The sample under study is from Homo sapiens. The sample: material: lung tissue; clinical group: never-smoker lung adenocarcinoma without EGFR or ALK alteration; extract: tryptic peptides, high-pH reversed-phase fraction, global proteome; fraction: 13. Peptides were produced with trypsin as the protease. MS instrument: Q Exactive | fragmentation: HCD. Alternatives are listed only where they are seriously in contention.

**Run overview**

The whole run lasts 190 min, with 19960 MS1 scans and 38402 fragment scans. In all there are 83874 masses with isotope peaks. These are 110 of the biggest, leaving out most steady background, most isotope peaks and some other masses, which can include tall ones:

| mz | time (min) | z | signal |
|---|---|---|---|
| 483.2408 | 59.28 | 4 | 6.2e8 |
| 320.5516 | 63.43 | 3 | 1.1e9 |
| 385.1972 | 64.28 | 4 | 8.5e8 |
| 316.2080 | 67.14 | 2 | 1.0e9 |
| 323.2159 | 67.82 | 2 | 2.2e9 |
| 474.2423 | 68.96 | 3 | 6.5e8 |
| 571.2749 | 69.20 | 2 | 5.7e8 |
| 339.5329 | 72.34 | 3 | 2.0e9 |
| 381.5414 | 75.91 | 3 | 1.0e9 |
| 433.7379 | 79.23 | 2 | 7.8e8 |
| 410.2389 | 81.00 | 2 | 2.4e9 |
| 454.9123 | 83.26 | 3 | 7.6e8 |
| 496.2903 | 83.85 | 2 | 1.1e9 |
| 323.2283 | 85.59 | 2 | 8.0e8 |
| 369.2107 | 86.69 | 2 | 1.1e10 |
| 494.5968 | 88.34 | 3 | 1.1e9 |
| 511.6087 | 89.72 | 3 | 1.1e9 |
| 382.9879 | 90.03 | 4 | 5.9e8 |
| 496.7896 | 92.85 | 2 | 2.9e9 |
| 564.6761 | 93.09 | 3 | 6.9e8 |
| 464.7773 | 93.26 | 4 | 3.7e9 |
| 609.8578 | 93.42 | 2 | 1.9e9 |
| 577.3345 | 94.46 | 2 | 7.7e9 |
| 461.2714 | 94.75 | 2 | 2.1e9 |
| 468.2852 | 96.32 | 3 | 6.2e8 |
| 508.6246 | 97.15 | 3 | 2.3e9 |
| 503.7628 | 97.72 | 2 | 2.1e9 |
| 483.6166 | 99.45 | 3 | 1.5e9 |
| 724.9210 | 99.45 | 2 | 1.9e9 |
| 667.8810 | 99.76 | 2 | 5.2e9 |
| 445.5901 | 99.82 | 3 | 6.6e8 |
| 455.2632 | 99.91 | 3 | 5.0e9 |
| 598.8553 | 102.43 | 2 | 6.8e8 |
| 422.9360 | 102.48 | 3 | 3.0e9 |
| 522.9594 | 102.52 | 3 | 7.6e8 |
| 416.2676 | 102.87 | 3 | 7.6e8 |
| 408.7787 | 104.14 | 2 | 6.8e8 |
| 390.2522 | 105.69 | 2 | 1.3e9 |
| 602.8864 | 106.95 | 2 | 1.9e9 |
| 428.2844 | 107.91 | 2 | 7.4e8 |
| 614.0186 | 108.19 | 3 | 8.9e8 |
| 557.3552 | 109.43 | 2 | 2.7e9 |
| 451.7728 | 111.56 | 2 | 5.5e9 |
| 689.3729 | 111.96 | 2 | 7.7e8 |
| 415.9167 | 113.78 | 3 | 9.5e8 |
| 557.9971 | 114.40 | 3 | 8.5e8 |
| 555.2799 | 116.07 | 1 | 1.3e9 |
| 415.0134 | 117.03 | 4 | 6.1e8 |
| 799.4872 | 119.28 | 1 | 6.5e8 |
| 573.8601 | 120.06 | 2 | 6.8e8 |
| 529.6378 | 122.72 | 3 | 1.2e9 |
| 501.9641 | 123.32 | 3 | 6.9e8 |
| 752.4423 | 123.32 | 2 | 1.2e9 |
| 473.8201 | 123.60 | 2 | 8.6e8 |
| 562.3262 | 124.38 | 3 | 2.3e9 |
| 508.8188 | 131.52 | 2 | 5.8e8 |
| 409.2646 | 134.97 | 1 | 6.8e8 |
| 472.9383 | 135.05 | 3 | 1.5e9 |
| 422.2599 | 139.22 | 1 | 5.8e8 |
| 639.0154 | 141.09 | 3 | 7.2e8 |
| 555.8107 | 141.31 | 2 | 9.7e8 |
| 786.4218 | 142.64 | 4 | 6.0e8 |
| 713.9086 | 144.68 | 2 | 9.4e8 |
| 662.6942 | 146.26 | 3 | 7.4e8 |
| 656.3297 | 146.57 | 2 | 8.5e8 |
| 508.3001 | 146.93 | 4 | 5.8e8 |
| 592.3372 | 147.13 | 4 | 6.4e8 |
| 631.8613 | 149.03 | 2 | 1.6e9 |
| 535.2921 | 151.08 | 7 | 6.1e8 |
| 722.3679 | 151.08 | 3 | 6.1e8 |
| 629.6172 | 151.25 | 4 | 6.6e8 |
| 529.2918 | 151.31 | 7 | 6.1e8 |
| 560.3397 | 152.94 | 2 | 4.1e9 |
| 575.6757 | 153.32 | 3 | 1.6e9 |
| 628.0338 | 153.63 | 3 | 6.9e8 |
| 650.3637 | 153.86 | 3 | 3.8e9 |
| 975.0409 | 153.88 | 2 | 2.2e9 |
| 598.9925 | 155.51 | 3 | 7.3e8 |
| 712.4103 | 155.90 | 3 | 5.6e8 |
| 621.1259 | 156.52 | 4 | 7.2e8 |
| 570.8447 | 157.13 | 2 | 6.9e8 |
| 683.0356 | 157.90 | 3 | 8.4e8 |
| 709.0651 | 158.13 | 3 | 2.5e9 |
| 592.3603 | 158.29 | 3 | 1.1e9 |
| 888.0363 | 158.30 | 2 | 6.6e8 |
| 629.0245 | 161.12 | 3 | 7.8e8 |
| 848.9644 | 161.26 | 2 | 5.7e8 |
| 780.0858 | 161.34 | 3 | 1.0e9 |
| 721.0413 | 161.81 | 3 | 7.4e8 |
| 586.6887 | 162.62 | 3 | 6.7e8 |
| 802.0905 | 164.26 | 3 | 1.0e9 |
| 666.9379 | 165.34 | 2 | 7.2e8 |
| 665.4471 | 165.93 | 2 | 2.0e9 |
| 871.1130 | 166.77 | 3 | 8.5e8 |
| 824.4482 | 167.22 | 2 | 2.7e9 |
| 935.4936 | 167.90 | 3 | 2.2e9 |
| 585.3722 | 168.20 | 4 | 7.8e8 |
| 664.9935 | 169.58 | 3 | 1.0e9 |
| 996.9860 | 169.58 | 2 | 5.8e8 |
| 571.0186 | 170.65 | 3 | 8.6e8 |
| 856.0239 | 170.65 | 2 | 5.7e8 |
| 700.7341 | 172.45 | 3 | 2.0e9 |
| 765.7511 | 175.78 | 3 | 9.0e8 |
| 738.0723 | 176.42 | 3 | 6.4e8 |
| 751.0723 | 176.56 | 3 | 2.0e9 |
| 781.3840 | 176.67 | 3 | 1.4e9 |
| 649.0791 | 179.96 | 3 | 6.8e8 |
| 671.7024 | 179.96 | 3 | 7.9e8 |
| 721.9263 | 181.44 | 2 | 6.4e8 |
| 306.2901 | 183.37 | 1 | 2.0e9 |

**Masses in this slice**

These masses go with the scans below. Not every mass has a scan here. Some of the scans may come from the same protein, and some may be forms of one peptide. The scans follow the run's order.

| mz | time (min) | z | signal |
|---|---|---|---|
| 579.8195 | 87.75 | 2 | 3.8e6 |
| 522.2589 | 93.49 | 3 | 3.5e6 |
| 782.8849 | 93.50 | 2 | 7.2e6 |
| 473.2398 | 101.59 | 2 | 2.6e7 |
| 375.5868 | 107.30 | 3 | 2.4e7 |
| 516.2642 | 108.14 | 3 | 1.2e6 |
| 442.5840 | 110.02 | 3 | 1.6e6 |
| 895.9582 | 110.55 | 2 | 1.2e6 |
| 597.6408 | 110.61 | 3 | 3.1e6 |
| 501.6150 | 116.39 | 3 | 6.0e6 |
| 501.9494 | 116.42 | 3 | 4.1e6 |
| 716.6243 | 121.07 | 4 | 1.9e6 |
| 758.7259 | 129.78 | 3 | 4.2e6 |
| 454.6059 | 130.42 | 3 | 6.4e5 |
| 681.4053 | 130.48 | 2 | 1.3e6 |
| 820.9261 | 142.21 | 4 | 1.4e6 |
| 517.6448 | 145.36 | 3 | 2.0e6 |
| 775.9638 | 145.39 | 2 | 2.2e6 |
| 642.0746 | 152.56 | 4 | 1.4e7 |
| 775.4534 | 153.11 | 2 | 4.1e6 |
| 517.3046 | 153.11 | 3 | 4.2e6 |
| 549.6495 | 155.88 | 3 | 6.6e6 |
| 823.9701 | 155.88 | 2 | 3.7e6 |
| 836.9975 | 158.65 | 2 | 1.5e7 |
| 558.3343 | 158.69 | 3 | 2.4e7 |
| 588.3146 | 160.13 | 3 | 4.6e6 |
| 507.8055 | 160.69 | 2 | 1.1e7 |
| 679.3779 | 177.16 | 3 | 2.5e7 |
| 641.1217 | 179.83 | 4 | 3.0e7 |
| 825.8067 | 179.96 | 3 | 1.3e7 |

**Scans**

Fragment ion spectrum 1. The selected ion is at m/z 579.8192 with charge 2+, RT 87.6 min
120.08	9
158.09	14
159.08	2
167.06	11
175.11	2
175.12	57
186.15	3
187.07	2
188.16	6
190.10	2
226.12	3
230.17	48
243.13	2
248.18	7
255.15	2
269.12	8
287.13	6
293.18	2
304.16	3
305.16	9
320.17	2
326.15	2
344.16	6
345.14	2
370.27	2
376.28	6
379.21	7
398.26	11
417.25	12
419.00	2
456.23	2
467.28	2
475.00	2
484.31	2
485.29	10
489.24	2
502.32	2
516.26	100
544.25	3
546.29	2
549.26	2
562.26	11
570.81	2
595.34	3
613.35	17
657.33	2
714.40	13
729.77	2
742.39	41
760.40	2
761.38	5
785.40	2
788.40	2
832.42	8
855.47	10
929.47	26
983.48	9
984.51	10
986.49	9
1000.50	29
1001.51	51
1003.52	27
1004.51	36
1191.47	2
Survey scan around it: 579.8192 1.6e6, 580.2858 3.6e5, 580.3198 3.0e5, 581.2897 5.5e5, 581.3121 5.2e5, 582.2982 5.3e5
Call: [TMT6plex]-PASQEIER
Probability: 99%
From: Aconitate hydratase, mitochondrial (ACO2, Q99798)
Peak identities: y1-NH3 158.09, y1 175.12, cleaved tag 230.17, y2-NH3 287.13, y2 304.16, int SQE 345.14, a2 370.27, b2 398.26, y3 417.25, b3-H2O 467.28, b3 485.29, y4 546.29, prec-H2O++ 570.81, b4-H2O 595.34, b4 613.35, a5 714.40, b5 742.39, y6 761.38, y7 832.42, b6 855.47

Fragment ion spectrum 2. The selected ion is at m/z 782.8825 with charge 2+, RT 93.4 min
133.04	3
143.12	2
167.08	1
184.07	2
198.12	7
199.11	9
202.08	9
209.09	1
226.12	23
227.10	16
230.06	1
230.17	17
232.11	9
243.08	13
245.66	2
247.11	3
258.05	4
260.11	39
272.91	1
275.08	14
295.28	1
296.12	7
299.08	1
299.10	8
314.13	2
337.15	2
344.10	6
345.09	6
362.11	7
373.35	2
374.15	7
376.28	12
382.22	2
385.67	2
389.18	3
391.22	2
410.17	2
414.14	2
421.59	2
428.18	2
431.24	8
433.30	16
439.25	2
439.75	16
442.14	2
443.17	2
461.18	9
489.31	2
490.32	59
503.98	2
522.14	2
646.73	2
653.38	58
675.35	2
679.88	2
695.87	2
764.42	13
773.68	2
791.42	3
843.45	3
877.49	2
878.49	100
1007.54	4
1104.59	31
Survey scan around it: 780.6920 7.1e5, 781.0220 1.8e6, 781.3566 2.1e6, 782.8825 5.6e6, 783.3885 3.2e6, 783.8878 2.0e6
Call: VC[Carbamidomethyl]NSPEPQYGGK[TMT6plex]
Probability: 99%
From: Thrombospondin-2 (THBS2, P35442)
Peak identities: imm(C(cam)) 133.04, int NS-H2O 184.07, int PQ-CO 198.12, int PE-CO 199.11, int NS 202.08, int PE-H2O 209.09, int PQ 226.12, int PE 227.10, cleaved tag 230.17, a2 232.11, b2 260.11, int C[Carbamidomethyl]N 275.08, int SPE-H2O 296.12, int SPE 314.13, int C[Carbamidomethyl]NS-H2O 344.10, int C[Carbamidomethyl]NS 362.11, b3 374.15, y1 376.28, int PQY 389.18, int NSPE 428.18, y6-NH3++ 431.24, y2 433.30, y6++ 439.75, b4-H2O 443.17, b4 461.18, y3 490.32, y4 653.38, y5-NH3 764.42, y6 878.49, y7 1007.54, y8 1104.59

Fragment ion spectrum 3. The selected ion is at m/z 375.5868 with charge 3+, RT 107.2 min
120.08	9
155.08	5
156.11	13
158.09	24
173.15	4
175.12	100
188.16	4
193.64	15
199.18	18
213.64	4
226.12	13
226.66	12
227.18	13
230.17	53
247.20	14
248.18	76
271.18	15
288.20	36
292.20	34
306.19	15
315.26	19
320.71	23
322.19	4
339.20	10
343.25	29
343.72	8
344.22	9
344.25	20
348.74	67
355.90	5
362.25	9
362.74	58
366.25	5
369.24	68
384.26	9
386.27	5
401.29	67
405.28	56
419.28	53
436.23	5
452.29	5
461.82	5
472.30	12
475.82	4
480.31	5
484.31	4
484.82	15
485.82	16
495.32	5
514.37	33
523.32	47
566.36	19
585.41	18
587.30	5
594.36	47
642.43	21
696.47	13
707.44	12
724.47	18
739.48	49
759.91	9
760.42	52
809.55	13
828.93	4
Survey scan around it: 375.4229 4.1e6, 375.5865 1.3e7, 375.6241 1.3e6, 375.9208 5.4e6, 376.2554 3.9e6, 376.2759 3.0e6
Call: [TMT6plex]-RPGALLLR
Probability: 99%
From: Tapasin (TAPBP, O15533)
Peak identities: int PG 155.08, y1-NH3 158.09, y1 175.12, b1++ 193.64, int LL-CO 199.18, int PGA 226.12, int LL 227.18, cleaved tag 230.17, y2-NH3 271.18, y2 288.20, b4++ 306.19, int PGAL 339.20, b5++ 362.74, y3-NH3 384.26, b1 386.27, y3 401.29, b6++ 419.28, int PGALL 452.29, b7++ 475.82, y4 514.37, b3-NH3 523.32, y5 585.41, b4-NH3 594.36, y6 642.43, a5 696.47, b5-NH3 707.44, b5 724.47, y7 739.48

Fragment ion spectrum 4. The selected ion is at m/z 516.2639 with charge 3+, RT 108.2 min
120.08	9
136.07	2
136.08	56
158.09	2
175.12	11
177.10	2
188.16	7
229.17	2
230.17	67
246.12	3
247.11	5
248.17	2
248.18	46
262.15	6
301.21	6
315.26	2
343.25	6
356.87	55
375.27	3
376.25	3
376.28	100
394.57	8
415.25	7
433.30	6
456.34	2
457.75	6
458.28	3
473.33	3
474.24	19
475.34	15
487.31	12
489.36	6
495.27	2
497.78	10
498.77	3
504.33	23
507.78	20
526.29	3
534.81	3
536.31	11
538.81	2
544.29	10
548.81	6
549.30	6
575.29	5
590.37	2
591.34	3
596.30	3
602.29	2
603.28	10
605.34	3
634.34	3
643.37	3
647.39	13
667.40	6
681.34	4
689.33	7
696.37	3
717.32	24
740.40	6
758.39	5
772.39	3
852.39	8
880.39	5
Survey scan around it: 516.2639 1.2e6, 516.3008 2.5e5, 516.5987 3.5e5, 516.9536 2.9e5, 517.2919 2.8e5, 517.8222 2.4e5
Call: [TMT6plex]-EDENYYQK[TMT6plex]
Probability: 99%
From: Nostrin (NOSTRIN, Q8IVI9)
Peak identities: imm(Y) 136.08, cleaved tag 230.17, y1 376.28, b2 474.24, y2-NH3 487.31, y2 504.33, a3 575.29, b3 603.28, y3 667.40, a4 689.33, b4 717.32, a5 852.39, b5 880.39

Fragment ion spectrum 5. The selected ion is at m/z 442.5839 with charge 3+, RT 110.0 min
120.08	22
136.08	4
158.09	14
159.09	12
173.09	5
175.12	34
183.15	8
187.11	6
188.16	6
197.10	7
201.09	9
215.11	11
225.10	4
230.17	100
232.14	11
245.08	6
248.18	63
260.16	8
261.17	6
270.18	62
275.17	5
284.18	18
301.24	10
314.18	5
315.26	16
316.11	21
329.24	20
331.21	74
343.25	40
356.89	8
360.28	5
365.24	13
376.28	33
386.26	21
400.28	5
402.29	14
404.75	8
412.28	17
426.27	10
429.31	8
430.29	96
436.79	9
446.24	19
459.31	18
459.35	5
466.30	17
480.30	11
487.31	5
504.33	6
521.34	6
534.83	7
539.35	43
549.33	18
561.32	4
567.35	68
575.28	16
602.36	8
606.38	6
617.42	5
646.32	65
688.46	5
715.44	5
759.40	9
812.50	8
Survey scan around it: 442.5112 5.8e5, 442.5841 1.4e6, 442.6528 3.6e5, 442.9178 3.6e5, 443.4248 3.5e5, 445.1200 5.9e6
Call: [TMT6plex]-LSHIAEDVGR
Probability: 99%
From: Rho GTPase-activating protein 4 (ARHGAP4, P98171)
Peak identities: y1-NH3 158.09, int AE-CO 173.09, y1 175.12, int SH-CO 197.10, int AE 201.09, y2-NH3 215.11, int SH 225.10, cleaved tag 230.17, y2 232.14, int ED 245.08, b3-H2O++ 275.17, b3++ 284.18, y3-NH3 314.18, a1 315.26, int AED 316.11, y3 331.21, b1 343.25, a2 402.29, b2-H2O 412.28, b2 430.29, y4 446.24, a3 539.35, b3-H2O 549.33, b3 567.35, y5 575.28, y6 646.32, y7 759.40

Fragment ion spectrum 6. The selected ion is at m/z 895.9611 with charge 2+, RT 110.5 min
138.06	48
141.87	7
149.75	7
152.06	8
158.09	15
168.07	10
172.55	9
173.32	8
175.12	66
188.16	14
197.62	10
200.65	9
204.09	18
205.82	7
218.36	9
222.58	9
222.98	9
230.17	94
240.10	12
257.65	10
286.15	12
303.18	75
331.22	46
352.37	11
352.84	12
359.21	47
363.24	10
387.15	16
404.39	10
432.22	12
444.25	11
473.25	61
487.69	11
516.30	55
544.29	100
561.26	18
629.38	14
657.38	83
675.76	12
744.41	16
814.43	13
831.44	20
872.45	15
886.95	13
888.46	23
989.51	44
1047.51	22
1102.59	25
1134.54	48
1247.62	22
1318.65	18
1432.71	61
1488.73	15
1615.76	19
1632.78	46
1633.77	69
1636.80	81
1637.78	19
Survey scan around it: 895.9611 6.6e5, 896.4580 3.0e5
Call: [TMT6plex]-ENALSSGTLQEEQR
Probability: 99%
From: A-kinase anchor protein 13 (AKAP13, Q12802)
Peak identities: y1-NH3 158.09, y1 175.12, cleaved tag 230.17, y2-NH3 286.15, y2 303.18, a1 331.22, b1 359.21, int QEE 387.15, y3 432.22, b2 473.25, a3 516.30, b3 544.29, y4 561.26, a4 629.38, b4 657.38, b5 744.41, b6 831.44, prec-H2O++ 886.95, b7 888.46, b8 989.51, y9 1047.51, b9 1102.59, y10 1134.54, y11 1247.62, y12 1318.65, y13 1432.71, b12 1488.73

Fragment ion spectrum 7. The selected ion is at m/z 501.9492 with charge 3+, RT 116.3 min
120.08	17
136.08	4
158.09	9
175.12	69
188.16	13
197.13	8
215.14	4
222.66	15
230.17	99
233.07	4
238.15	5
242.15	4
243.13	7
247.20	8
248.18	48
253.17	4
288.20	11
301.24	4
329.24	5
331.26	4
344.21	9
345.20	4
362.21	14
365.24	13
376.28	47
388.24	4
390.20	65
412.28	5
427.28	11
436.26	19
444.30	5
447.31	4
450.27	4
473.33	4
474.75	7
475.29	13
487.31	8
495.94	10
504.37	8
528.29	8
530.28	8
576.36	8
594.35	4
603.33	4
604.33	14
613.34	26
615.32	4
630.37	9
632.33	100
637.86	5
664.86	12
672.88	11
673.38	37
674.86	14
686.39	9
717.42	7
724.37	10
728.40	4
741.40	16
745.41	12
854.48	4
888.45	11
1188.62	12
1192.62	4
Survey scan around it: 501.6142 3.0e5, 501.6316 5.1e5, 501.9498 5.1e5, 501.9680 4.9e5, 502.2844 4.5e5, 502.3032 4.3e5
Call: [TMT6plex]-C[Carbamidomethyl]LELQGELRR as its M+1 isotope
Probability: 99%
From: Rho GTPase-activating protein 4 (ARHGAP4, P98171)
Peak identities: y1-NH3 158.09, y1 175.12, int LE-CO 215.14, y3++ 222.66, cleaved tag 230.17, int LQ 242.15, int LE 243.13, a1 362.21, b1 390.20, y3-NH3 427.28, y7++ 436.26, y3 444.30, a2 475.29, prec-NH3+++ 495.94, a3 604.33, y5-NH3 613.34, y5 630.37, b3 632.33, b9++ 664.86, a4 717.42, y6-NH3 741.40, b4 745.41, y7-NH3 854.48

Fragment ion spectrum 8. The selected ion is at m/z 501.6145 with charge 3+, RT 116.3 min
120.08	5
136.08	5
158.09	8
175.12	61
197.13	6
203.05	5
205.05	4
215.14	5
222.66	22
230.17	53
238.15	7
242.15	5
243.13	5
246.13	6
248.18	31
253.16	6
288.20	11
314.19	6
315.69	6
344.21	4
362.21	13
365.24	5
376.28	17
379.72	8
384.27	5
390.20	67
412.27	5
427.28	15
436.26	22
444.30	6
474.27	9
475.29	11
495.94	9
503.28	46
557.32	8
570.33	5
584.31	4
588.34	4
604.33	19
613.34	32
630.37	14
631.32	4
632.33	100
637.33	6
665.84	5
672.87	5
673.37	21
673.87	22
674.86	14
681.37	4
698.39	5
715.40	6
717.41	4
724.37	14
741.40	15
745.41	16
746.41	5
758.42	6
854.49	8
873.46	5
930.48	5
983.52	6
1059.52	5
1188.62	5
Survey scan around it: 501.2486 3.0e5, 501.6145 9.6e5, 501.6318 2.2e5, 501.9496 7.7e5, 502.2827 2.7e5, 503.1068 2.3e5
Call: [TMT6plex]-C[Carbamidomethyl]LELQGELRR
Probability: 99%
From: Rho GTPase-activating protein 4 (ARHGAP4, P98171)
Peak identities: y1-NH3 158.09, y1 175.12, int LE-CO 215.14, y3++ 222.66, cleaved tag 230.17, int LQ 242.15, int LE 243.13, y2-NH3 314.19, y5++ 315.69, a1 362.21, y6++ 379.72, b1 390.20, y3-NH3 427.28, y7++ 436.26, y3 444.30, a2 475.29, prec-NH3+++ 495.94, b2 503.28, y9++ 557.32, a3 604.33, y5-NH3 613.34, y5 630.37, b3 632.33, a4 717.41, y6-NH3 741.40, b4 745.41, y6 758.42, y7-NH3 854.49, b5 873.46, b6 930.48, y8-NH3 983.52, b7 1059.52

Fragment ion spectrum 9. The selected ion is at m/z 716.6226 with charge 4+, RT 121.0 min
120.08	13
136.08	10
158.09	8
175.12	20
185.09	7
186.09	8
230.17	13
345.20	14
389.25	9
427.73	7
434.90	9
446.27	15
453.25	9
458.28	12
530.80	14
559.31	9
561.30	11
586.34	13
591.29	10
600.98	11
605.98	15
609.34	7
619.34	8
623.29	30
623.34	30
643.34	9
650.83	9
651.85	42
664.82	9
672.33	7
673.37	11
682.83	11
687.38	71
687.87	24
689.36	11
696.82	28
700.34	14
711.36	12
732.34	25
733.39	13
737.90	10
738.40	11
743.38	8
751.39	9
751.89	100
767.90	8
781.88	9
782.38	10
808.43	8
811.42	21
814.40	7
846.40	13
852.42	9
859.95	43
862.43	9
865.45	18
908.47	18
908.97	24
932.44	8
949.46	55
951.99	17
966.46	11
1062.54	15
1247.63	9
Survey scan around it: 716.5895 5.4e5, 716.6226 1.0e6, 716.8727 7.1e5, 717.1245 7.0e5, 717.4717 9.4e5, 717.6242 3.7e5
Call: [TMT6plex]-K[TMT6plex]GC[Carbamidomethyl]QQGQGAEINAISENTETLR as its M+1 isotope
Probability: 98%
From: Thrombospondin-2 (THBS2, P35442)
Peak identities: y1-NH3 158.09, y1 175.12, int QG 186.09, cleaved tag 230.17, y3 389.25, b5++ 530.80, b6++ 559.31, y5 619.34, b7++ 623.34, b8-NH3++ 643.34, b8++ 651.85, b10-NH3++ 743.38, b10++ 751.89, b11++ 808.43, y7 862.43, b12++ 865.45, y8-NH3 932.44, y8 949.46, y9 1062.54, y11 1247.63

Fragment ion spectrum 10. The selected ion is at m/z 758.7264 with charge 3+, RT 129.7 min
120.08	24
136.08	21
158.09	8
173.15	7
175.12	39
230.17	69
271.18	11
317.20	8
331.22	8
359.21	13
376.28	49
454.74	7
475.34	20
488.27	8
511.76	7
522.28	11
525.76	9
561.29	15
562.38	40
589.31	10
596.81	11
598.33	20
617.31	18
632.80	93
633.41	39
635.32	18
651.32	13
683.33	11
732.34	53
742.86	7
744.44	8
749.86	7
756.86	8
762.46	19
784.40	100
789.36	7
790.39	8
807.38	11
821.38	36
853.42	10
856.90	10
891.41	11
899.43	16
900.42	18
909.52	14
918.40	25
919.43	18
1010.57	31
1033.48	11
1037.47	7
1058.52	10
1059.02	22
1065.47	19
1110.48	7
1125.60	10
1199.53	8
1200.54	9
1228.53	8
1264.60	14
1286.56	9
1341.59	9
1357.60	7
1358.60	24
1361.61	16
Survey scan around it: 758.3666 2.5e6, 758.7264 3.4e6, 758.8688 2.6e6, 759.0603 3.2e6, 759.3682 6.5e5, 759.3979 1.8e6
Call: [TMT6plex]-EYERENVDTFEASVK[TMT6plex]
Probability: 99%
From: Serine/threonine-protein kinase PRP4 homolog (PRP4K, Q13523)
Peak identities: imm(F) 120.08, imm(Y) 136.08, cleaved tag 230.17, a1 331.22, b1 359.21, y1 376.28, y2 475.34, b2 522.28, b6++ 525.76, y3 562.38, b8++ 632.80, y4 633.41, b3 651.32, b9++ 683.33, y5-H2O 744.44, b10++ 756.86, y5 762.46, b4-NH3 790.39, b11++ 821.38, b12++ 856.90, b13-H2O++ 891.41, b13++ 900.42, y6 909.52, b5-NH3 919.43, y7 1010.57, b6-NH3 1033.48, y8 1125.60, b8 1264.60

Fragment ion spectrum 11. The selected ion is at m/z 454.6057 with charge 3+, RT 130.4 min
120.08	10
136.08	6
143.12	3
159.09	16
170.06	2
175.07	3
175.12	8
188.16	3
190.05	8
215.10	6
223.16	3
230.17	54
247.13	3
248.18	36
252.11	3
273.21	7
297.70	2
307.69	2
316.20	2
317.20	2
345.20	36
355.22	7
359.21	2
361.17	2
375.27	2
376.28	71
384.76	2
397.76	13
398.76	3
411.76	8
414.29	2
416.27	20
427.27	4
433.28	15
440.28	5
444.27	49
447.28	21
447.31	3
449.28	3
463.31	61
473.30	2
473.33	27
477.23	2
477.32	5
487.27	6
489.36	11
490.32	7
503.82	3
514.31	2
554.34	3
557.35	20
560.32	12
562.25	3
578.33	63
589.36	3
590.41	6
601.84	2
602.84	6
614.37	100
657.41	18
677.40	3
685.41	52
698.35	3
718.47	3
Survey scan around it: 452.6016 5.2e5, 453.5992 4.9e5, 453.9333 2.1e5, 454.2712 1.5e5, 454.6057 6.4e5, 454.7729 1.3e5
Call: [TMT6plex]-DVIGAVDSK[TMT6plex]
Probability: 99%
From: A-kinase anchor protein 13 (AKAP13, Q12802)
Peak identities: int VD 215.10, cleaved tag 230.17, a1 317.20, b1 345.20, y1 376.28, a2 416.27, b2 444.27, y2 463.31, b3 557.35, y3-H2O 560.32, y3 578.33, b4 614.37, a5 657.41, y4 677.40, b5 685.41

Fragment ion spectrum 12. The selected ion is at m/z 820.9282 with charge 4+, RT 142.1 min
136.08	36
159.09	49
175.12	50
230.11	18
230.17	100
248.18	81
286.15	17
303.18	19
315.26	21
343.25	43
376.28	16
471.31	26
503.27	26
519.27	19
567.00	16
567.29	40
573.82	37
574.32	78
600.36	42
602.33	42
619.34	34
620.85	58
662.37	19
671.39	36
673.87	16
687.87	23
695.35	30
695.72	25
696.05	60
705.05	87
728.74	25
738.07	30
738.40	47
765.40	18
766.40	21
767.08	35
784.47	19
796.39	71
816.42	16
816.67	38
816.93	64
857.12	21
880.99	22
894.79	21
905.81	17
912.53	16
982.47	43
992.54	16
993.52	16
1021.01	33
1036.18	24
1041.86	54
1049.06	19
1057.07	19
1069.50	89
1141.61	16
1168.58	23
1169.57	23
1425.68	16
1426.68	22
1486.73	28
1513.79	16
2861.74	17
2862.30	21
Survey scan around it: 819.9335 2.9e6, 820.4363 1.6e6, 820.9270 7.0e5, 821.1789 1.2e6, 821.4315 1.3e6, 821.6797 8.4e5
Call: [TMT6plex]-LQEALQRGDK[TMT6plex]EEQEVSWTQYTQR
Probability: 99%
From: Rho GTPase-activating protein 4 (ARHGAP4, P98171)
Peak identities: imm(Y) 136.08, imm(W) 159.09, y1 175.12, int TQ 230.11, cleaved tag 230.17, y2-NH3 286.15, y2 303.18, a1 315.26, b1 343.25, b2 471.31, y4 567.29, b3 600.36, int DK[TMT6plex]E 602.33, b12+++ 619.34, b9++ 620.85, b4 671.39, y5 695.35, b14+++ 705.05, b15+++ 738.07, b15+++ 13C 738.40, b16+++ 767.08, b5 784.47, y6 796.39, prec-H2O++++ 816.42, prec-NH3++++ 816.67, prec-NH3++++ 13C 816.93, b6 912.53, y7 982.47, b13++ 992.54, b21+++ 993.52, y14++ 1021.01, b14++ 1057.07, y8 1069.50, b16-NH3++ 1141.61, y9 1168.58, y9 13C 1169.57, y11 1425.68

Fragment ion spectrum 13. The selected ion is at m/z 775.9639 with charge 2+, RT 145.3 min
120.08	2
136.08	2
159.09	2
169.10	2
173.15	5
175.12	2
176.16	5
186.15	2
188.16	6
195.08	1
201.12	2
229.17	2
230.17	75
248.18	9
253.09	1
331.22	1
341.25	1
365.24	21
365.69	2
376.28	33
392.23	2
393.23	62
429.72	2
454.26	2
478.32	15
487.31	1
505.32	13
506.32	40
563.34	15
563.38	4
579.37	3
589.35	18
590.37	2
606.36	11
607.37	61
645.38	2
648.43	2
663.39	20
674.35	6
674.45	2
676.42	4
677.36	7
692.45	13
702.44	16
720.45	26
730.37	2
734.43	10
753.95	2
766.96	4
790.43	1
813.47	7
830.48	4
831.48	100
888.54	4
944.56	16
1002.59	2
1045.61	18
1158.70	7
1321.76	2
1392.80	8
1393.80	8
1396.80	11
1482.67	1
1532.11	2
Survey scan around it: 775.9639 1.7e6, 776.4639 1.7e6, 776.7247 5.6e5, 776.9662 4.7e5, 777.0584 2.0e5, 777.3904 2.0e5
Call: [TMT6plex]-YITLPAGTEK[TMT6plex]
Probability: 99%
From: Rho GTPase-activating protein 4 (ARHGAP4, P98171)
Peak identities: imm(Y) 136.08, int PA 169.10, cleaved tag 230.17, a1 365.24, y1 376.28, b1 393.23, a2 478.32, y2-H2O 487.31, y2 505.32, b2 506.32, a3 579.37, b3-H2O 589.35, y3 606.36, b3 607.37, y4-H2O 645.38, y4 663.39, a4 692.45, b4-H2O 702.44, b4 720.45, y5 734.43, prec-H2O++ 766.96, y6-H2O 813.47, y6 831.48, b6 888.54, y7 944.56, y8 1045.61, y9 1158.70

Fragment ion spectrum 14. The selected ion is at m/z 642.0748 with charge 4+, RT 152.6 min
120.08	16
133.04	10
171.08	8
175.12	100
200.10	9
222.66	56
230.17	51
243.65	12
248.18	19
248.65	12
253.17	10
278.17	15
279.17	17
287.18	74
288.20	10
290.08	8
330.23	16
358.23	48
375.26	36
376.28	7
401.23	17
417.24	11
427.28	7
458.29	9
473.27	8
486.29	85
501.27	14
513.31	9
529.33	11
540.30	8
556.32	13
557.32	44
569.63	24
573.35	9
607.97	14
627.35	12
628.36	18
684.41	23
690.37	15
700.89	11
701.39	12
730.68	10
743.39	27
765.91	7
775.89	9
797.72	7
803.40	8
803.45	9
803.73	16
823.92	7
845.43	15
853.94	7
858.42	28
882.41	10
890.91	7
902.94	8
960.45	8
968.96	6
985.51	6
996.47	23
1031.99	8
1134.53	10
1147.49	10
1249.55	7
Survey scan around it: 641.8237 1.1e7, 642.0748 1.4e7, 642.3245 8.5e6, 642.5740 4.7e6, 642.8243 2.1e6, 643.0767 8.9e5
Call: [TMT6plex]-QQAADDC[Carbamidomethyl]EFLRAELDELRR as its M+1 isotope
Probability: 99%
From: Huntingtin-interacting protein 1 (HIP1, O00291)
Peak identities: imm(F) 120.08, imm(C(cam)) 133.04, y1 175.12, int QA 200.10, y3++ 222.66, cleaved tag 230.17, y4-H2O++ 278.17, y4++ 287.18, int C[Carbamidomethyl]E 290.08, a1 330.23, b1 358.23, y6++ 401.23, y3-NH3 427.28, a2 458.29, y11+++ 473.27, b2 486.29, y8++ 501.27, a3 529.33, b3-NH3 540.30, y4-NH3 556.32, b3 557.32, y13+++ 569.63, y4 573.35, y14+++ 607.97, y10-NH3++ 627.35, b4 628.36, y11-NH3++ 700.89, y11-NH3++ 13C 701.39, b5 743.39, y13-NH3++ 845.43, y13++ 853.94, b6 858.42, b13++ 882.41, y14-NH3++ 902.94, y15-NH3++ 960.45, y15++ 968.96, b15++ 996.47, b8 1147.49

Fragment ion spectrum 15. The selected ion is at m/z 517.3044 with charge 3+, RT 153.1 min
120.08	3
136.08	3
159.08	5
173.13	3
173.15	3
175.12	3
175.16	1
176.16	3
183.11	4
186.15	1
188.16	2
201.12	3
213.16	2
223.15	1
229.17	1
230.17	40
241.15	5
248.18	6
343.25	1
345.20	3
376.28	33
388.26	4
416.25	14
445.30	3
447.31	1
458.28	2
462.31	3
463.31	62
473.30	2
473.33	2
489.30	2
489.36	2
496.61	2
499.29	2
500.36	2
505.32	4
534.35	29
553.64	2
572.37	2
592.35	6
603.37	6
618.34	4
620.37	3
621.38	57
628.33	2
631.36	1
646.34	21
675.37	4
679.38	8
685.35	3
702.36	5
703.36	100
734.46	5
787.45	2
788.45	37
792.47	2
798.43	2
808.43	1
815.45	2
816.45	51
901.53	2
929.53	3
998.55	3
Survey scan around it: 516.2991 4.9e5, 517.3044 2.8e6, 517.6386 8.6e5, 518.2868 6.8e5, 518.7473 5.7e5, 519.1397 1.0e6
Call: [TMT6plex]-WTEGLISASK[TMT6plex]
Probability: 99%
From: Huntingtin-interacting protein 1 (HIP1, O00291) (or a close relative)
Peak identities: int SA 159.08, int IS-CO 173.13, int IS-H2O 183.11, int IS 201.12, y2-H2O++ 223.15, cleaved tag 230.17, y1 376.28, a1 388.26, b1 416.25, y2-H2O 445.30, y2 463.31, a2 489.30, b2-H2O 499.29, y3 534.35, y4-H2O 603.37, a3 618.34, y4 621.38, b3-H2O 628.33, b3 646.34, a4 675.37, b4-H2O 685.35, b4 703.36, y5 734.46, a5 788.45, b5-H2O 798.43, b5 816.45, a6 901.53, b6 929.53, b7-H2O 998.55

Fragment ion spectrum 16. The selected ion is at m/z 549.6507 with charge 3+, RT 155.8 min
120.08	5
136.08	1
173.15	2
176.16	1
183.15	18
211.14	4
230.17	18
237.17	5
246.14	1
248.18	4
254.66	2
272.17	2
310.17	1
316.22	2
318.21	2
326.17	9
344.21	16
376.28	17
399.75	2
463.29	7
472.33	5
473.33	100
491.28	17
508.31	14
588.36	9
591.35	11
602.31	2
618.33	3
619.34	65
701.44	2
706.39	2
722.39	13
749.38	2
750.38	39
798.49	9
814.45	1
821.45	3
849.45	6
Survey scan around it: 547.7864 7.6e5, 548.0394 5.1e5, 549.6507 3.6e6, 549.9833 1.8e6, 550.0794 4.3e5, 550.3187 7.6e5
Call: [TMT6plex]-NFQMVPLDPK[TMT6plex]
Probability: 99%
From: Thrombospondin-2 (THBS2, P35442)
Peak identities: imm(F) 120.08, int PL-CO 183.15, int PL 211.14, cleaved tag 230.17, y2++ 237.17, a1 316.22, int PLD 326.17, b1 344.21, y1 376.28, y5++ 399.75, a2 463.29, y2 473.33, b2 491.28, y3 588.36, a3 591.35, b3-NH3 602.31, b3 619.34, y4 701.44, a4 722.39, b4 750.38, y5 798.49, a5 821.45, b5 849.45

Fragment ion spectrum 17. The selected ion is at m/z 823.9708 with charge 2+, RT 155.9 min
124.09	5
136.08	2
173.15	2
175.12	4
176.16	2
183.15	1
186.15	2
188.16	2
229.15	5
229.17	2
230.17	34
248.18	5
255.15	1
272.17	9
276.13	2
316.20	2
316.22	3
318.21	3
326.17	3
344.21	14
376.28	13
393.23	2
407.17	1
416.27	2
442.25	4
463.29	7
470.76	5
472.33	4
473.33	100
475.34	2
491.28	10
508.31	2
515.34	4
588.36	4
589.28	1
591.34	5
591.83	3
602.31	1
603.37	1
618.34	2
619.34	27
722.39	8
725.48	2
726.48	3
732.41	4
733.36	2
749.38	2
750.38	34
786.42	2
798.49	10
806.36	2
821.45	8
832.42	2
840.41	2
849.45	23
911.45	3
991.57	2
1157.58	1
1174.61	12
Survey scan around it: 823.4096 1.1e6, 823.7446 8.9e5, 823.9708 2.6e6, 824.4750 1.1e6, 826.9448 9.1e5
Same neutral mass as scan 16, at another charge and at about the same time. Shared peaks include that scan's b2, b3, b4, b5, y1, y2, y3 and y5.
Call: [TMT6plex]-NFQMVPLDPK[TMT6plex]
Probability: 99%
From: Thrombospondin-2 (THBS2, P35442)
Peak identities: cleaved tag 230.17, int FQ 276.13, a1 316.22, int PLD 326.17, b1 344.21, y1 376.28, int FQM 407.17, a2 463.29, y2 473.33, b2 491.28, y3 588.36, a3 591.34, b3-NH3 602.31, b3 619.34, a4 722.39, b4-NH3 733.36, b4 750.38, y5 798.49, a5 821.45, b5-NH3 832.42, b5 849.45, b8-NH3 1157.58, b8 1174.61

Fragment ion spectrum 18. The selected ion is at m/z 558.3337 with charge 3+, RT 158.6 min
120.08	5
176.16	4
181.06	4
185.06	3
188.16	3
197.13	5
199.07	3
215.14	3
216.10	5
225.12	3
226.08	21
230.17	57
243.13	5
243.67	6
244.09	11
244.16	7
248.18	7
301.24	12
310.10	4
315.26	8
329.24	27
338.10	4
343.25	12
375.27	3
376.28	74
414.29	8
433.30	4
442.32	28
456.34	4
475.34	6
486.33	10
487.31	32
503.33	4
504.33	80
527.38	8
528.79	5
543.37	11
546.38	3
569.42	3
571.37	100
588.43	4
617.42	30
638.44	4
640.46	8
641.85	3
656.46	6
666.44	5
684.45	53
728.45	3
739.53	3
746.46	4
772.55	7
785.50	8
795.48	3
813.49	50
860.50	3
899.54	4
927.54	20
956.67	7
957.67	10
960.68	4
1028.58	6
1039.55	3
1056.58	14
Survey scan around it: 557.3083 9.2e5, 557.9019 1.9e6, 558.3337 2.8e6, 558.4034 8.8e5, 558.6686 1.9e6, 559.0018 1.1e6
Call: [TMT6plex]-VLELENELQK[TMT6plex]
Probability: 99%
From: Huntingtin-interacting protein 1 (HIP1, O00291)
Peak identities: int LE-CO 215.14, int EN-CO 216.10, int LE-H2O 225.12, int EN-H2O 226.08, cleaved tag 230.17, int LE 243.13, int EN 244.09, y2-NH3++ 244.16, a1 301.24, b1 329.24, y1 376.28, b2 442.32, y2-H2O 486.33, y2-NH3 487.31, y2 504.33, a3 543.37, b3 571.37, y3 617.42, a4 656.46, b4-H2O 666.44, b4 684.45, y4-H2O 728.45, y4 746.46, a5 785.50, b5-H2O 795.48, b5 813.49, y5 860.50, a6 899.54, b6 927.54, a7 1028.58, b7-NH3 1039.55, b7 1056.58

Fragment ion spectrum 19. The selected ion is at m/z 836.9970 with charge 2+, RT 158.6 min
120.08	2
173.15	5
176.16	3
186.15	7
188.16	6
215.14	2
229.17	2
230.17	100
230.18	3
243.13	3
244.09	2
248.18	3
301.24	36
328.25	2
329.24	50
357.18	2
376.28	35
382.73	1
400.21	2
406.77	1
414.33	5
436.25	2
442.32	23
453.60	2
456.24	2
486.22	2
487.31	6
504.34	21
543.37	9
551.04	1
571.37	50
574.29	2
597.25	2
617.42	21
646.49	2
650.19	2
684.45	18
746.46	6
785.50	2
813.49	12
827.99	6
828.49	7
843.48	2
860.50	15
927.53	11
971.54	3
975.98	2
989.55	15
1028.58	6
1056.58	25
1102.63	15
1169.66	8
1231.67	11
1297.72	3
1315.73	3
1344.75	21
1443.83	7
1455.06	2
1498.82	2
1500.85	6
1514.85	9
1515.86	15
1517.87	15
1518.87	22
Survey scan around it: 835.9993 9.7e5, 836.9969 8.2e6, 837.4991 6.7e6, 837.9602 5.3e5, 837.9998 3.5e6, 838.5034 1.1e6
The same neutral mass as scan 18, at another charge and at about the same time. Shared peaks include scan 18's b5, b6, b7, y1, y2, y3, y4 and y5.
Call: [TMT6plex]-VLELENELQK[TMT6plex]
Probability: 99%
From: Huntingtin-interacting protein 1 (HIP1, O00291)
Peak identities: int LE-CO 215.14, cleaved tag 230.17, int LE 243.13, int EN 244.09, a1 301.24, b1 329.24, int LEN 357.18, y1 376.28, a2 414.33, b2 442.32, int ELEN 486.22, y2-NH3 487.31, y2 504.34, a3 543.37, b3 571.37, y3 617.42, b4 684.45, y4 746.46, a5 785.50, b5 813.49, prec-H2O++ 827.99, prec-NH3++ 828.49, y5-NH3 843.48, y5 860.50, b6 927.53, y6-H2O 971.54, y6 989.55, a7 1028.58, b7 1056.58, y7 1102.63, b8 1169.66, y8 1231.67, b9 1297.72, y9 1344.75

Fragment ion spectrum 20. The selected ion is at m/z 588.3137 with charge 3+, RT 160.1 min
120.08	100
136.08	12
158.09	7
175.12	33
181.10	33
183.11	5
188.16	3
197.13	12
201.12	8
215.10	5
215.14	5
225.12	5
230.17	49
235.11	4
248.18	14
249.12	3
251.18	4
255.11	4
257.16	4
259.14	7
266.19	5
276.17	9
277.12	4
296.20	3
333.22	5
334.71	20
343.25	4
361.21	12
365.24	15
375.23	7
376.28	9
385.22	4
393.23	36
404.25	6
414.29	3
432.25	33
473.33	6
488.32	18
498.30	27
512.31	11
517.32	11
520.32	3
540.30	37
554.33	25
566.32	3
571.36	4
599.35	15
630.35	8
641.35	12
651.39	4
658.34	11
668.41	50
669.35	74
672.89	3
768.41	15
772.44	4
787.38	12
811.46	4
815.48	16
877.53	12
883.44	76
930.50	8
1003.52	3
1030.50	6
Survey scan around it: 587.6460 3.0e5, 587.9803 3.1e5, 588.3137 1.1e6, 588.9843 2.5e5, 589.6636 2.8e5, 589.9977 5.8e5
Call: [TMT6plex]-YFEVDFPM[Oxidation]IVTR as its M+1 isotope
Probability: 85%
Could also be: anything else - 15%
From: Leucine carboxyl methyltransferase 1 (LCMT1, Q9UIC8)
Peak identities: imm(F) 120.08, imm(Y) 136.08, y1-NH3 158.09, y1 175.12, int VT-H2O 183.11, int VT 201.12, int VD 215.10, cleaved tag 230.17, int FE-CO 249.12, y2-NH3 259.14, y2 276.17, int FE 277.12, a1 365.24, y3 375.23, b1 393.23, y4 488.32, a2 512.31, b2 540.30, y5-CH4SO 571.36, a3 641.35, y6-CH4SO 668.41, b3 669.35, b4 768.41, y7-CH4SO 815.48, b5 883.44, y8-CH4SO 930.50

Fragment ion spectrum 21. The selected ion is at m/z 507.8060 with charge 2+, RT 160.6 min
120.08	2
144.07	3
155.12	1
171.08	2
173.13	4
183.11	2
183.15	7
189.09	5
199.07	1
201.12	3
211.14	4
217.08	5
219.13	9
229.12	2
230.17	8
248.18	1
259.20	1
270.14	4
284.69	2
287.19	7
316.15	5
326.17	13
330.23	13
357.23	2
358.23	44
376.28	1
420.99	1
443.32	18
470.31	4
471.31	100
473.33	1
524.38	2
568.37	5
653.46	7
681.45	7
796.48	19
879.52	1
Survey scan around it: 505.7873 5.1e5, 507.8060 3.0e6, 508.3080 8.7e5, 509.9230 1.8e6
Call: [TMT6plex]-GALPLDTV
Probability: 99%
From: Endoplasmic reticulum resident protein 29 (ERP29, P30040)
Peak identities: int LP-CO 183.15, int DT-CO 189.09, int DT-H2O 199.07, y2-H2O 201.12, int LP 211.14, int DT 217.08, y2 219.13, int LD 229.12, cleaved tag 230.17, a1 259.20, b1 287.19, y3-H2O 316.15, int PLD 326.17, a2 330.23, b2 358.23, a3 443.32, b3 471.31, b4 568.37, a5 653.46, b5 681.45, b6 796.48, b7-H2O 879.52

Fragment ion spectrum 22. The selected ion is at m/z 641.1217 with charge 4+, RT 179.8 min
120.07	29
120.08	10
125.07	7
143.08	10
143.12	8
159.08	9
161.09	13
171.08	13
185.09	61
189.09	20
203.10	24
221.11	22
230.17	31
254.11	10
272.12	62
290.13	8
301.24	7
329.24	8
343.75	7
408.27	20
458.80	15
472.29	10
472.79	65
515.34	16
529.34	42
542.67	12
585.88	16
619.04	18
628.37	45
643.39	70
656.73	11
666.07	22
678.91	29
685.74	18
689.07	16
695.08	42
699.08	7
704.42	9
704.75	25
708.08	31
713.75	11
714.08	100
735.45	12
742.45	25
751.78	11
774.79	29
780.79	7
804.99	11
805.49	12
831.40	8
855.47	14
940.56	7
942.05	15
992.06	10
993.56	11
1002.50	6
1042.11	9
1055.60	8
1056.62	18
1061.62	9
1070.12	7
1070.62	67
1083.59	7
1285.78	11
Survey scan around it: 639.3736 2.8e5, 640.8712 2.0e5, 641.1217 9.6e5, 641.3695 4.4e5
Call: [TMT6plex]-VK[TMT6plex]EEIIDAIRQELSGISTT as its M+1 isotope
Probability: 99%
From: Ena/VASP-like protein (EVL, Q9UI08)
Peak identities: y1 120.07, int ST-CO 161.09, int ST-H2O 171.08, int ST 189.09, y2-H2O 203.10, y2 221.11, cleaved tag 230.17, y3-H2O 290.13, a1 301.24, b1 329.24, b2++ 343.75, b3++ 408.27, b4++ 472.79, b5++ 529.34, b10+++ 542.67, b6++ 585.88, b12+++ 628.37, b7++ 643.39, b13+++ 666.07, b8++ 678.91, b14+++ 695.08, b15+++ 714.08, b9++ 735.45, b16+++ 751.78, b17+++ 780.79, b10-NH3++ 804.99, b10-NH3++ 13C 805.49, b12++ 942.05, b14++ 1042.11, b15-H2O++ 1061.62, b15++ 1070.62, b7 1285.78

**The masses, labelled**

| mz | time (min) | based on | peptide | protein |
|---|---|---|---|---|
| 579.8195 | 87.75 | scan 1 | [TMT6plex]-PASQEIER | ACO2 |
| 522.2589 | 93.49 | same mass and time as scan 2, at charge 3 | VC[Carbamidomethyl]NSPEPQYGGK[TMT6plex] | THBS2 |
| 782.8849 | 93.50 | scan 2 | VC[Carbamidomethyl]NSPEPQYGGK[TMT6plex] | THBS2 |
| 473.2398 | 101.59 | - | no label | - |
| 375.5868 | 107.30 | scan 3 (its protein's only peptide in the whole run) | [TMT6plex]-RPGALLLR | TAPBP (rests on one peptide) |
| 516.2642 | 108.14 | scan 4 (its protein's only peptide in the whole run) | [TMT6plex]-EDENYYQK[TMT6plex] | NOSTRIN (rests on one peptide) |
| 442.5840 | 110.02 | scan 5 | [TMT6plex]-LSHIAEDVGR | ARHGAP4 |
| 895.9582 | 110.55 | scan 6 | [TMT6plex]-ENALSSGTLQEEQR | AKAP13 |
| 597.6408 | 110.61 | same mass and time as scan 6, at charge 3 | [TMT6plex]-ENALSSGTLQEEQR | AKAP13 |
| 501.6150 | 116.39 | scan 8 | [TMT6plex]-C[Carbamidomethyl]LELQGELRR | ARHGAP4 |
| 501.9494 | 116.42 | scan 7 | [TMT6plex]-C[Carbamidomethyl]LELQGELRR as its M+1 isotope | ARHGAP4 |
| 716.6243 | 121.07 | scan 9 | [TMT6plex]-K[TMT6plex]GC[Carbamidomethyl]QQGQGAEINAISENTETLR as its M+1 isotope | THBS2 |
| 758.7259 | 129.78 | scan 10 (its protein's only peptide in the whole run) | [TMT6plex]-EYERENVDTFEASVK[TMT6plex] | PRP4K (rests on one peptide) |
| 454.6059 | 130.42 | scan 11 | [TMT6plex]-DVIGAVDSK[TMT6plex] | AKAP13 |
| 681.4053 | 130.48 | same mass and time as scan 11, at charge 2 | [TMT6plex]-DVIGAVDSK[TMT6plex] | AKAP13 |
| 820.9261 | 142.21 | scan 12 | [TMT6plex]-LQEALQRGDK[TMT6plex]EEQEVSWTQYTQR | ARHGAP4 |
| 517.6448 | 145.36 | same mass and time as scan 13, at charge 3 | [TMT6plex]-YITLPAGTEK[TMT6plex] | ARHGAP4 |
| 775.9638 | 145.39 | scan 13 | [TMT6plex]-YITLPAGTEK[TMT6plex] | ARHGAP4 |
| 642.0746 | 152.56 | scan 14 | [TMT6plex]-QQAADDC[Carbamidomethyl]EFLRAELDELRR as its M+1 isotope | HIP1 |
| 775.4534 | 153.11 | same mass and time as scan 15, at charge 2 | [TMT6plex]-WTEGLISASK[TMT6plex] | HIP1 (or a close relative) |
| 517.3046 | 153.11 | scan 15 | [TMT6plex]-WTEGLISASK[TMT6plex] | HIP1 (or a close relative) |
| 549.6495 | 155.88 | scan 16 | [TMT6plex]-NFQMVPLDPK[TMT6plex] | THBS2 |
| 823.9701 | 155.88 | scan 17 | [TMT6plex]-NFQMVPLDPK[TMT6plex] | THBS2 |
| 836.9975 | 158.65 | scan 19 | [TMT6plex]-VLELENELQK[TMT6plex] | HIP1 |
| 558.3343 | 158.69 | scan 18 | [TMT6plex]-VLELENELQK[TMT6plex] | HIP1 |
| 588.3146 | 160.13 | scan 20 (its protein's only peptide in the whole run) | [TMT6plex]-YFEVDFPM[Oxidation]IVTR as its M+1 isotope | LCMT1 (rests on one peptide) |
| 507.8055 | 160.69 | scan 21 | [TMT6plex]-GALPLDTV | ERP29 |
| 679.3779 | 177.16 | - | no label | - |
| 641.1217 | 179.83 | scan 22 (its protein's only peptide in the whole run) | [TMT6plex]-VK[TMT6plex]EEIIDAIRQELSGISTT as its M+1 isotope | EVL (rests on one peptide) |
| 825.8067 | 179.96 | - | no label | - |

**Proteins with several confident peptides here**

- Scans 2, 9, 16 and 17: 3 peptides of Thrombospondin-2 (THBS2, P35442). These scans cover residues 224-245, 520-531 and 961-970 of its 1172 residues.
- Scans 5, 7, 8, 12 and 13: 4 peptides of Rho GTPase-activating protein 4 (ARHGAP4, P98171). These scans cover residues 34-43, 132-141, 464-486 and 799-808 of its 946 residues.
- Scans 6 and 11: 2 peptides of A-kinase anchor protein 13 (AKAP13, Q12802). These scans cover residues 939-952 and 2183-2191 of its 2813 residues.
- Scans 14, 15, 18 and 19: 3 peptides of Huntingtin-interacting protein 1 (HIP1, O00291). These scans cover residues 424-442, 868-877 and 987-996 of its 1037 residues. 1 of the peptides could also come from a close relative.